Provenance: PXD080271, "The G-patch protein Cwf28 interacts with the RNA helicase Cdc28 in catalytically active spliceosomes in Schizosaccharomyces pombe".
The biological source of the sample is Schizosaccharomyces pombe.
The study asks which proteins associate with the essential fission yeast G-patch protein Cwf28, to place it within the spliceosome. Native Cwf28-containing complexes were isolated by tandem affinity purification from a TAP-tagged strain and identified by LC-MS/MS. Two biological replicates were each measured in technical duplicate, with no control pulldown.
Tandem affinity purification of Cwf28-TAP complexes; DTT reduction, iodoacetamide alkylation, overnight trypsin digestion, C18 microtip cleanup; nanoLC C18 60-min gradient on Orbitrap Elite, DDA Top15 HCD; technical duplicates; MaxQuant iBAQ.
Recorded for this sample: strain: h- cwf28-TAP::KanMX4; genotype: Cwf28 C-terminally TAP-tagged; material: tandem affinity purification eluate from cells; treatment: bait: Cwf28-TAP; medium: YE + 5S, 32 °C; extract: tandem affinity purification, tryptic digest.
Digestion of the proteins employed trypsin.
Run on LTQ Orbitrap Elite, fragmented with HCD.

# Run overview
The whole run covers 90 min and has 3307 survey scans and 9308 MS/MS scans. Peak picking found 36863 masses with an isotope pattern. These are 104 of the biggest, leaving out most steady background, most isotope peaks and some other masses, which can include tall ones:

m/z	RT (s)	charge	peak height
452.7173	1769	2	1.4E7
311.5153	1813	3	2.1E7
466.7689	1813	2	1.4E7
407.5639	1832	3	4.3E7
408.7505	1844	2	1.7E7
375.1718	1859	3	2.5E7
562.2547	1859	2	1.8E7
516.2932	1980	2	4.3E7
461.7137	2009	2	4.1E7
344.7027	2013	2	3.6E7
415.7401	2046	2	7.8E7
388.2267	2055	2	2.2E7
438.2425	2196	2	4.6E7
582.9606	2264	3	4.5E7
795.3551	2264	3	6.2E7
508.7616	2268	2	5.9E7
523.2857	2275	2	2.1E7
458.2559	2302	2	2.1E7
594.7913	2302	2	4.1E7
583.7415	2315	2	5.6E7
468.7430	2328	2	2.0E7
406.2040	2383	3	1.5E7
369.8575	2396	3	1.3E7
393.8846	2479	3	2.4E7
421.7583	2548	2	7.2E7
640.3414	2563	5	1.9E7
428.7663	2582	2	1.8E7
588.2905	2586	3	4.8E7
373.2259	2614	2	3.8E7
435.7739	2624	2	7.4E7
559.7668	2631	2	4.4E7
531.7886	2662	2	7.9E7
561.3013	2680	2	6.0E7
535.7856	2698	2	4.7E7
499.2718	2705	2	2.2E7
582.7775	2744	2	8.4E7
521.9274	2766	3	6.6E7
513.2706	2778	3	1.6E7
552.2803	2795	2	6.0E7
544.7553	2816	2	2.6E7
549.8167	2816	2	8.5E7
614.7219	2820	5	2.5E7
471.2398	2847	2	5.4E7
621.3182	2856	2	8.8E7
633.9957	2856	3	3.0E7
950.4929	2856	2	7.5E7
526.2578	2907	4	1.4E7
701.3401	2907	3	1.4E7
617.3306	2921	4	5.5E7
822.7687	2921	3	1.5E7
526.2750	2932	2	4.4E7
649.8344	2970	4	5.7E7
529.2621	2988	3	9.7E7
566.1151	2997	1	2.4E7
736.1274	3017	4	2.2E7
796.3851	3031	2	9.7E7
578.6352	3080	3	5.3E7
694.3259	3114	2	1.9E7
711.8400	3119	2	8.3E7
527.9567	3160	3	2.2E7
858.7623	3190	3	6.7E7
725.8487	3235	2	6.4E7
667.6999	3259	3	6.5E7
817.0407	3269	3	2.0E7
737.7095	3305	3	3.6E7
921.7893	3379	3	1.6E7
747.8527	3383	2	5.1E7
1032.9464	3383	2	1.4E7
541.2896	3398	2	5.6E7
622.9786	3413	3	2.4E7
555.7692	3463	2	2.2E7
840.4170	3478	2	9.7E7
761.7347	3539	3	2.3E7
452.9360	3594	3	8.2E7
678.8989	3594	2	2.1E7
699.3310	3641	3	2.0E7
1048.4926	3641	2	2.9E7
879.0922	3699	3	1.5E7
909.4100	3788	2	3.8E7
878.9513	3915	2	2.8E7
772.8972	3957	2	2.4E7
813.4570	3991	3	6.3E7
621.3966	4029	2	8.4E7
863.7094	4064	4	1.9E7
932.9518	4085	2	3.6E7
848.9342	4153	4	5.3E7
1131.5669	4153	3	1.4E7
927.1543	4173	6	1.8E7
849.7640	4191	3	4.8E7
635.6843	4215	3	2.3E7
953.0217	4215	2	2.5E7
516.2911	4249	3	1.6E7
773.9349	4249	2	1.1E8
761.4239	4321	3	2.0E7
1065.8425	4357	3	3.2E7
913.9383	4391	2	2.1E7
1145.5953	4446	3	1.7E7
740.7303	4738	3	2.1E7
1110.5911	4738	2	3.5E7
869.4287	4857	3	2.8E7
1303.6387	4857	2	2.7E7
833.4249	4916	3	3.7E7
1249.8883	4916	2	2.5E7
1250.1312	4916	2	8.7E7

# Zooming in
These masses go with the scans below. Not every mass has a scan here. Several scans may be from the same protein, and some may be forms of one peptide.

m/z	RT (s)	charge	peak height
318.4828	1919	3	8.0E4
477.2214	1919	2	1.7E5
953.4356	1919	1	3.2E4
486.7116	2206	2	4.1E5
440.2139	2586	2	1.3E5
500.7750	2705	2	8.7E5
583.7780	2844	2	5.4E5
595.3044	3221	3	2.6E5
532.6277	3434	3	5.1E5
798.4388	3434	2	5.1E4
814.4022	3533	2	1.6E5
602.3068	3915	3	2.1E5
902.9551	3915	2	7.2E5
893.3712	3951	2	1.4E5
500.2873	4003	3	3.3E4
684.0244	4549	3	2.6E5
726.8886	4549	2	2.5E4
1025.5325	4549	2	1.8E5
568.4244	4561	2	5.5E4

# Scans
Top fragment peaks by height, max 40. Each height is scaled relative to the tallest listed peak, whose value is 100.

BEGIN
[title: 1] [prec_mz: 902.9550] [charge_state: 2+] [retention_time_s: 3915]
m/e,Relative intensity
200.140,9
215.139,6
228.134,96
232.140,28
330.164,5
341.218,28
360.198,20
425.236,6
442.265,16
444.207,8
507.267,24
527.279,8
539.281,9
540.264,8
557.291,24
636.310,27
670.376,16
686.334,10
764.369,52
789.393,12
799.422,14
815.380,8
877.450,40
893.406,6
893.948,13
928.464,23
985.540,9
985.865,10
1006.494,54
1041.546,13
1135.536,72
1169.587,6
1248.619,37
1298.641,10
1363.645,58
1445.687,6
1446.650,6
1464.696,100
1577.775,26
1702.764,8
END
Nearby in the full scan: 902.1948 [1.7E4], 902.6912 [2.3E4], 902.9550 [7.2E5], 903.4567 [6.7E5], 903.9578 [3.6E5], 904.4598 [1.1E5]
Call: INITDLEELQEFQGR (prob. 0.99)
Peak assignments: 200.140 a2, 215.139 int(IT), 228.134 b2, 232.140 y2, 330.164 int(ITD), 341.218 b3, 360.198 y3, 425.236 b4-NH3, 442.265 b4, 444.207 int(NITD), 507.267 y4, 539.281 b5-H2O, 540.264 b5-NH3, 557.291 b5, 636.310 y5, 670.376 b6, 764.369 y6, 789.393 y13++, 799.422 b7, 877.450 y7, 893.948 precursor-H2O++, 928.464 b8, 1006.494 y8, 1041.546 b9, 1135.536 y9, 1248.619 y10, 1298.641 b11, 1363.645 y11, 1464.696 y12, 1577.775 y13

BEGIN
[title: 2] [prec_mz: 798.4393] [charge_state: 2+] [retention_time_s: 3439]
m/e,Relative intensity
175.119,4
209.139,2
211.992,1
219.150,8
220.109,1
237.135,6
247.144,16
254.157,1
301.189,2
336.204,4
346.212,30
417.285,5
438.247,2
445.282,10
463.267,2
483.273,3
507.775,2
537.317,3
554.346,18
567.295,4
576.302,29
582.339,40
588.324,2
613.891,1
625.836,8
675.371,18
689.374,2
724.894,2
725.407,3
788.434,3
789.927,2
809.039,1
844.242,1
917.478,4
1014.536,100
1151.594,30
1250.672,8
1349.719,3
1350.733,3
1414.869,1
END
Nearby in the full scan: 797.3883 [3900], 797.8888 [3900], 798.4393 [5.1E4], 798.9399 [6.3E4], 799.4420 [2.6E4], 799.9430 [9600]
Call: FVVVHPEVTNWLR (prob. 0.99)
Peak assignments: 175.119 y1, 209.139 int(VH-CO), 219.150 a2, 237.135 int(VH), 247.144 b2, 336.204 int(VVH), 346.212 b3, 417.285 a4, 445.282 b4, 507.775 y8++, 554.346 a5, 567.295 y9-H2O++, 576.302 y9++, 582.339 b5, 588.324 y4, 625.836 y10++, 675.371 y11++, 689.374 y5, 788.434 y6, 789.927 precursor-NH3++, 917.478 y7, 1014.536 y8, 1151.594 y9, 1250.672 y10, 1349.719 y11, 1350.733 y11 isotope

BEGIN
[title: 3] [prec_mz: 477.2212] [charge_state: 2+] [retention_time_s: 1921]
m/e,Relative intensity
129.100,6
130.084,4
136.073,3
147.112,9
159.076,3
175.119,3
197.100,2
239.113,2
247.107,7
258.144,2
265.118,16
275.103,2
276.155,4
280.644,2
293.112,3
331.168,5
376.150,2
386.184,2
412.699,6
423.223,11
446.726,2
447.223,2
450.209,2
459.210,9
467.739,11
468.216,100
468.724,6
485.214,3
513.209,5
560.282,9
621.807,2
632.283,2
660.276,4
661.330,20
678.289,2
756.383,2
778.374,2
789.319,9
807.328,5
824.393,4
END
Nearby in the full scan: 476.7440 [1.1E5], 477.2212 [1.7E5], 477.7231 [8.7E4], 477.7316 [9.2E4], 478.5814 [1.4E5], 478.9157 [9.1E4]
Call: EYTHFEK (prob. 0.99)
Peak assignments: 130.084 y1-NH3, 136.073 imm Y, 147.112 y1, 239.113 int(TH), 258.144 y2-H2O, 265.118 a2, 275.103 b2-H2O, 276.155 y2, 280.644 y4++, 293.112 b2, 331.168 y5++, 376.150 b3-H2O, 386.184 int(THF), 412.699 y6++, 423.223 y3, 468.216 precursor-H2O++, 513.209 b4-H2O, 560.282 y4, 660.276 b5-H2O, 661.330 y5, 678.289 b5, 789.319 b6-H2O, 807.328 b6, 824.393 y6

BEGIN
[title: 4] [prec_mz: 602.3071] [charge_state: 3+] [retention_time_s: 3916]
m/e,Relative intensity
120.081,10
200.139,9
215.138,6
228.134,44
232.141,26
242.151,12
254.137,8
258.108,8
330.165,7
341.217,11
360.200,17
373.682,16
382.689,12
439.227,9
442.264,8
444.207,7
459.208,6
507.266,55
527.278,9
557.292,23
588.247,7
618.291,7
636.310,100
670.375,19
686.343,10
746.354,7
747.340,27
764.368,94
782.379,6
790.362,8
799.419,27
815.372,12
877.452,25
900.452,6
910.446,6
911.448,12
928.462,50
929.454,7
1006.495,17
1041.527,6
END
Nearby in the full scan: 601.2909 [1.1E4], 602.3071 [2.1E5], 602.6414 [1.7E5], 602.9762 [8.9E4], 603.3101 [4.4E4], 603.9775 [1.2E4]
Same neutral mass as scan 1, at another charge and at about the same time. Recurring here: scan 1's b8, y2, y3, y4, y5, y6, y7 and y8.
Call: INITDLEELQEFQGR (prob. 0.99)
Peak assignments: 120.081 imm F, 200.139 a2, 215.138 int(IT), 228.134 b2, 232.141 y2, 242.151 int(LQ), 254.137 y4++, 258.108 int(QE), 330.165 int(ITD), 341.217 b3, 360.200 y3, 373.682 y6-H2O++, 382.689 y6++, 439.227 y7++, 442.264 b4, 444.207 int(NITD), 459.208 int(TDLE), 507.266 y4, 557.292 b5, 636.310 y5, 670.375 b6, 746.354 y6-H2O, 747.340 y6-NH3, 764.368 y6, 799.419 b7, 877.452 y7, 910.446 b8-H2O, 928.462 b8, 1006.495 y8

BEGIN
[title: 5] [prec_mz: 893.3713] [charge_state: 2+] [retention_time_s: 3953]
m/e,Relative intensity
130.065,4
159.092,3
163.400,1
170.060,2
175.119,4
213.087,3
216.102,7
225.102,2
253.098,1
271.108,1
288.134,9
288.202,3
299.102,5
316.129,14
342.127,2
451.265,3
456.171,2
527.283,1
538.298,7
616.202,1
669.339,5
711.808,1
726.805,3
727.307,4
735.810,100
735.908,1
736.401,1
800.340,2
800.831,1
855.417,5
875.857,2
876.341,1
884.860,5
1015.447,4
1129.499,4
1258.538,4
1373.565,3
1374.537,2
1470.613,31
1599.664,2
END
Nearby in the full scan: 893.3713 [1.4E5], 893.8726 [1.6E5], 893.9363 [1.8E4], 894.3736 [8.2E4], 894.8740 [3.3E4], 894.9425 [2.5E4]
Call: WEPDENC(cam)WMSYIR (prob. 0.99)
Peak assignments: 159.092 imm W, 175.119 y1, 213.087 int(PD), 288.134 a2, 288.202 y2, 316.129 b2, 342.127 int(EPD), 451.265 y3, 456.171 int(PDEN), 538.298 y4, 616.202 int(PDENC(cam)), 669.339 y5, 726.805 y11-H2O++, 727.307 y11-H2O++ isotope, 735.810 y11++, 855.417 y6, 884.860 precursor-NH3++, 1015.447 y7, 1129.499 y8, 1258.538 y9, 1373.565 y10, 1470.613 y11, 1599.664 y12

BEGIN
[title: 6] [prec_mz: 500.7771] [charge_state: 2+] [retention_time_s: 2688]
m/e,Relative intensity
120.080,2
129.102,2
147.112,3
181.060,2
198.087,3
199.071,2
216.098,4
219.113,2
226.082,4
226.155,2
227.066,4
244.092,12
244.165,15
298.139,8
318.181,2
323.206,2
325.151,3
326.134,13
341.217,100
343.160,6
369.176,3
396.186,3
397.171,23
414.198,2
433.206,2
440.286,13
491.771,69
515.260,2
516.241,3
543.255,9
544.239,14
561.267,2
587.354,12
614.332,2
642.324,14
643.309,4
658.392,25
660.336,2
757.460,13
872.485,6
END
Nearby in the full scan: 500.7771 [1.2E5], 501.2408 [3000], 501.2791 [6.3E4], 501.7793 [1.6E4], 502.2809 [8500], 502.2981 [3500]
Call: QDVAFVPPK (prob. 0.99)
Peak assignments: 120.080 imm F, 129.102 y1-H2O, 147.112 y1, 216.098 a2, 219.113 int(AF), 226.082 b2-H2O, 226.155 y2-H2O, 227.066 b2-NH3, 244.092 b2, 244.165 y2, 318.181 int(VAF), 323.206 y3-H2O, 325.151 b3-H2O, 326.134 b3-NH3, 341.217 y3, 343.160 b3, 396.186 b4-H2O, 397.171 b4-NH3, 414.198 b4, 433.206 int(DVAF), 440.286 y4, 491.771 precursor-H2O++, 543.255 b5-H2O, 544.239 b5-NH3, 561.267 b5, 587.354 y5, 642.324 b6-H2O, 643.309 b6-NH3, 658.392 y6, 660.336 b6, 757.460 y7, 872.485 y8

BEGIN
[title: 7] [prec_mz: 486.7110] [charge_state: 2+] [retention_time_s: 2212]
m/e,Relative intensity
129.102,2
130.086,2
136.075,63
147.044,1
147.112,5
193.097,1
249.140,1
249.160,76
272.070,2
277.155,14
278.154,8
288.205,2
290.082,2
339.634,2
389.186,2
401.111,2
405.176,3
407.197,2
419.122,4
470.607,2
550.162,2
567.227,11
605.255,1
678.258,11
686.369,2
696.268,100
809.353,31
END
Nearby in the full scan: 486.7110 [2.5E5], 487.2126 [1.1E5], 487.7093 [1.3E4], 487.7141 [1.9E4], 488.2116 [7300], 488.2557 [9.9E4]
Call: YIEC(cam)EMK (prob. 0.99)
Peak assignments: 129.102 y1-H2O, 130.086 y1-NH3, 136.075 imm Y, 147.112 y1, 249.160 a2, 272.070 int(EC(cam)-H2O), 277.155 b2, 278.154 y2, 290.082 int(EC(cam)), 339.634 y5-H2O++, 389.186 y3-H2O, 401.111 int(EC(cam)E-H2O), 405.176 y6++, 407.197 y3, 419.122 int(EC(cam)E), 550.162 int(EC(cam)EM), 567.227 y4, 678.258 y5-H2O, 696.268 y5, 809.353 y6

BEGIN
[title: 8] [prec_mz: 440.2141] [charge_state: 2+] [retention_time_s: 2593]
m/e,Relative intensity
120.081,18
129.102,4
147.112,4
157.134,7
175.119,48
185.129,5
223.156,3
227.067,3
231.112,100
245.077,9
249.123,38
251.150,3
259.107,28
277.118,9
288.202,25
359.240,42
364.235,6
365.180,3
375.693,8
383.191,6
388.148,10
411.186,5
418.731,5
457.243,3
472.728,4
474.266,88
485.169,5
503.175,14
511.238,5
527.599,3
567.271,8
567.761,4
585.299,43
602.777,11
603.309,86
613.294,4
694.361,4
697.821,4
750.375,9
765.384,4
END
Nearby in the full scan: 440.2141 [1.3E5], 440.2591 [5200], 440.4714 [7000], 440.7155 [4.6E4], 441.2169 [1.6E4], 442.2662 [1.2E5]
Call: EFEDAIR (prob. 0.99)
Peak assignments: 120.081 imm F, 157.134 int(AI-CO), 175.119 y1, 185.129 int(AI), 227.067 int(ED-H2O), 245.077 int(ED), 249.123 a2, 259.107 b2-H2O, 277.118 b2, 288.202 y2, 359.240 y3, 375.693 y6++, 388.148 b3-H2O, 457.243 y4-NH3, 474.266 y4, 503.175 b4-H2O, 585.299 y5-H2O, 603.309 y5, 750.375 y6

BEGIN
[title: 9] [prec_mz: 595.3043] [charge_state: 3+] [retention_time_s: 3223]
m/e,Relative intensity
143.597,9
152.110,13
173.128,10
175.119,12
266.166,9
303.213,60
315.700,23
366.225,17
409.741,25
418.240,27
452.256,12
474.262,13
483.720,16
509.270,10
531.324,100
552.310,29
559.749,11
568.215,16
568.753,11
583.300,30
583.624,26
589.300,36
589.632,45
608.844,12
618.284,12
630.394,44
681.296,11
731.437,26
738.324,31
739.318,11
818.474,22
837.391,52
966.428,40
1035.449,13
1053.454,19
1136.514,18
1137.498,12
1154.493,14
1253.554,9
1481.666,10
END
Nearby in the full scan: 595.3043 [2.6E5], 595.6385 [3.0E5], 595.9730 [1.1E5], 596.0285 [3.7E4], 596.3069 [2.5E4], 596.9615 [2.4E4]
Call: (pyro)-QFGDHLGVESTVLDKR (prob. 0.99)
Peak assignments: 143.597 y2-NH3++, 152.110 y2++, 175.119 y1, 266.166 y4++, 303.213 y2, 315.700 y5++, 366.225 y6++, 409.741 y7++, 418.240 y3, 474.262 y8++, 483.720 b9++, 509.270 y14+++, 531.324 y4, 552.310 y10++, 568.215 b5, 568.753 b11-H2O++, 589.300 precursor-H2O+++, 589.632 precursor-NH3+++, 608.844 y11++, 618.284 b12-H2O++, 630.394 y5, 681.296 b6, 731.437 y6, 738.324 b7, 818.474 y7, 837.391 b8, 966.428 b9, 1035.449 b10-H2O, 1053.454 b10, 1136.514 b11-H2O, 1137.498 b11-NH3, 1154.493 b11, 1481.666 b14

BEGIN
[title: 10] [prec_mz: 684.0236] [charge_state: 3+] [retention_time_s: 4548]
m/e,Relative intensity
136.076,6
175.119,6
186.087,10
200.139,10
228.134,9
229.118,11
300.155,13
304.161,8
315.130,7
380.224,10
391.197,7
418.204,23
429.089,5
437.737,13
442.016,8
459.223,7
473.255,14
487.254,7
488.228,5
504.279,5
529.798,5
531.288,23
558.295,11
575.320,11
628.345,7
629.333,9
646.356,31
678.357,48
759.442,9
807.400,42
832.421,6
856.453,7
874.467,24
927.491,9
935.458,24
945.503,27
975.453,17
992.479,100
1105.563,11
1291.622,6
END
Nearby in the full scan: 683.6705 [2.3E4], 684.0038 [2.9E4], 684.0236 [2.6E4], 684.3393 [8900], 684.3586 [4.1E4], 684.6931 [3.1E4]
Call: QVYLAAIDALGQEFLNER (prob. 0.99)
Peak assignments: 136.076 imm Y, 175.119 y1, 186.087 int(GQ), 200.139 a2, 228.134 b2, 229.118 int(ID), 300.155 int(AID), 304.161 y2, 315.130 int(GQE), 391.197 b3, 418.204 y3, 459.223 y7-H2O++, 487.254 b4-NH3, 488.228 y8-NH3++, 504.279 b4, 531.288 y4, 558.295 b5-NH3, 575.320 b5, 628.345 b6-H2O, 629.333 b6-NH3, 646.356 b6, 678.357 y5, 759.442 b7, 807.400 y6, 856.453 b8-H2O, 874.467 b8, 927.491 b9-H2O, 935.458 y7, 945.503 b9, 975.453 y8-NH3, 992.479 y8, 1105.563 y9, 1291.622 y11

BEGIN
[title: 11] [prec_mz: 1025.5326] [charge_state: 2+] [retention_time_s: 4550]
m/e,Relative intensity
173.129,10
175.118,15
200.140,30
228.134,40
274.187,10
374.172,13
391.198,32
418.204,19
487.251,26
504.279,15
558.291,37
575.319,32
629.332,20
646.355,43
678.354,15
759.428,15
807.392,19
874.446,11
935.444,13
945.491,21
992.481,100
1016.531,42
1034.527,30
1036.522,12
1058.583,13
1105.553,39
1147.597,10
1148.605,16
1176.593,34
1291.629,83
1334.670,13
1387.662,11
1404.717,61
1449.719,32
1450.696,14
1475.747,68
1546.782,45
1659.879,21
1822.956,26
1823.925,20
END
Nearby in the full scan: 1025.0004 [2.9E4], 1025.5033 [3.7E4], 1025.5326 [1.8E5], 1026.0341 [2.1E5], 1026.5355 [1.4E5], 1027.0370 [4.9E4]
The same neutral mass as scan 10, in a different charge state and at about the same time. Shared peaks include that scan's y1, y3, y5, y6, y7, y8, y9 and y11.
Call: QVYLAAIDALGQEFLNER (prob. 0.99)
Peak assignments: 175.118 y1, 200.140 a2, 228.134 b2, 374.172 b3-NH3, 391.198 b3, 418.204 y3, 487.251 b4-NH3, 504.279 b4, 558.291 b5-NH3, 575.319 b5, 629.332 b6-NH3, 646.355 b6, 678.354 y5, 759.428 b7, 807.392 y6, 935.444 y7, 945.491 b9, 992.481 y8, 1016.531 precursor-H2O++, 1058.583 b10, 1105.553 y9, 1176.593 y10, 1291.629 y11, 1387.662 y12-NH3, 1404.717 y12, 1475.747 y13, 1546.782 y14, 1659.879 y15, 1822.956 y16

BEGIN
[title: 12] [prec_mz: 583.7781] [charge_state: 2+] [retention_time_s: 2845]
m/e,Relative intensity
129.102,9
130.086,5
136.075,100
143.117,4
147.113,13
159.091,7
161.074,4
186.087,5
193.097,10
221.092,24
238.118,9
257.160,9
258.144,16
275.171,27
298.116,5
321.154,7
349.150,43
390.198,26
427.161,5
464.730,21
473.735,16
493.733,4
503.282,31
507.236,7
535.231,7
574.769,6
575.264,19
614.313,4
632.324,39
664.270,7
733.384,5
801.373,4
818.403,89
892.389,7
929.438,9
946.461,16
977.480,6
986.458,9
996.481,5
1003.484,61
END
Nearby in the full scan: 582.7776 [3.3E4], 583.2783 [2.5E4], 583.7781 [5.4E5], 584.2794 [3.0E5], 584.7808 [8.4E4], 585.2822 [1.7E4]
Call: YGQWELDQK (prob. 0.99)
Peak assignments: 129.102 y1-H2O, 130.086 y1-NH3, 136.075 imm Y, 147.113 y1, 159.091 imm W, 186.087 int(GQ), 193.097 a2, 221.092 b2, 257.160 y2-H2O, 258.144 y2-NH3, 275.171 y2, 321.154 a3, 349.150 b3, 390.198 y3, 464.730 y7-H2O++, 473.735 y7++, 493.733 y8-NH3++, 503.282 y4, 507.236 a4, 535.231 b4, 574.769 precursor-H2O++, 575.264 precursor-NH3++, 614.313 y5-H2O, 632.324 y5, 664.270 b5, 801.373 y6-NH3, 818.403 y6, 892.389 b7, 929.438 y7-NH3, 946.461 y7, 986.458 y8-NH3, 1003.484 y8

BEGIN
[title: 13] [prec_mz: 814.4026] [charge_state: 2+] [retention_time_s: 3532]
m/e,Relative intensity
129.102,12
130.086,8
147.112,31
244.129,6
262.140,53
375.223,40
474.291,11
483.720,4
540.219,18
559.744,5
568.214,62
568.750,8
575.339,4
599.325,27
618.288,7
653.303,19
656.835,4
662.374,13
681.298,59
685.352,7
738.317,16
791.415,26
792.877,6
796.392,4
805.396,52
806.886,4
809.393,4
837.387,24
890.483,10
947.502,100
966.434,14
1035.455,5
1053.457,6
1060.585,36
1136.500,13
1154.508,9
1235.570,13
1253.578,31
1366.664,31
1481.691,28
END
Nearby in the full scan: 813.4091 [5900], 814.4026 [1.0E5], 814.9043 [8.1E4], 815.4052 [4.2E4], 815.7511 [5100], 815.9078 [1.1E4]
Compared with scan 9, this peptide measures about 156.10 Da lighter. The peaks in common include scan 9's b6, b7, b8, b9, b9++, b10, b11 and b14. Moved by the same mass: scan 9's y2 to 147.112 (y1 here), y3 to 262.140 (y2 here), y4 to 375.223 (y3 here), y5 to 474.291 (y4 here), y6 to 575.339 (y5 here).
Call: (pyro)-QFGDHLGVESTVLDK (prob. 0.99)
Peak assignments: 129.102 y1-H2O, 130.086 y1-NH3, 147.112 y1, 244.129 y2-H2O, 262.140 y2, 375.223 y3, 474.291 y4, 483.720 b9++, 540.219 a5, 568.214 b5, 568.750 b11-H2O++, 575.339 y5, 599.325 y11++, 618.288 b12-H2O++, 653.303 a6, 656.835 y12++, 662.374 y6, 681.298 b6, 685.352 y13++, 738.317 b7, 791.415 y7, 805.396 precursor-H2O++, 809.393 a8, 837.387 b8, 890.483 y8, 947.502 y9, 966.434 b9, 1035.455 b10-H2O, 1053.457 b10, 1060.585 y10, 1136.500 b11-H2O, 1154.508 b11, 1235.570 b12-H2O, 1253.578 b12, 1366.664 b13, 1481.691 b14

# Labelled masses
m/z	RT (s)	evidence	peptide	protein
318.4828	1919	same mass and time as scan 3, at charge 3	EYTHFEK	cwf4
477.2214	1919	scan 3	EYTHFEK	cwf4
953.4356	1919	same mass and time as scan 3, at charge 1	EYTHFEK	cwf4
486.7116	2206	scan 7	YIEC(cam)EMK	cwf4
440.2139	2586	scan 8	EFEDAIR	cwf4
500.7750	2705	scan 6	QDVAFVPPK	cwf4
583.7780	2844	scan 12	YGQWELDQK	cwf4
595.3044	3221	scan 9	(pyro)-QFGDHLGVESTVLDKR	cwf4
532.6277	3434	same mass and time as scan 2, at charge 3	FVVVHPEVTNWLR	cwf4
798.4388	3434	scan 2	FVVVHPEVTNWLR	cwf4
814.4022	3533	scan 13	(pyro)-QFGDHLGVESTVLDK	cwf4
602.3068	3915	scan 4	INITDLEELQEFQGR	cwf4
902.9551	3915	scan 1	INITDLEELQEFQGR	cwf4
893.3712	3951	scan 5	WEPDENC(cam)WMSYIR	cwf4
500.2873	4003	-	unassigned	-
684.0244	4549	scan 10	QVYLAAIDALGQEFLNER	cwf4
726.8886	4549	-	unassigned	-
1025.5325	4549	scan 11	QVYLAAIDALGQEFLNER	cwf4
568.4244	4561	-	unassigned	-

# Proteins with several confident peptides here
- Scans 1, 2, 3, 4, 5, 6, 7, 8, 9, 10, 11, 12 and 13: 11 peptides of Pre-mRNA-splicing factor cwf4 (cwf4, P87312). These scans cover residues 31-54, 58-64, 76-84, 110-116, 167-179, 197-209, 225-242 and 282-304 of its 674 residues.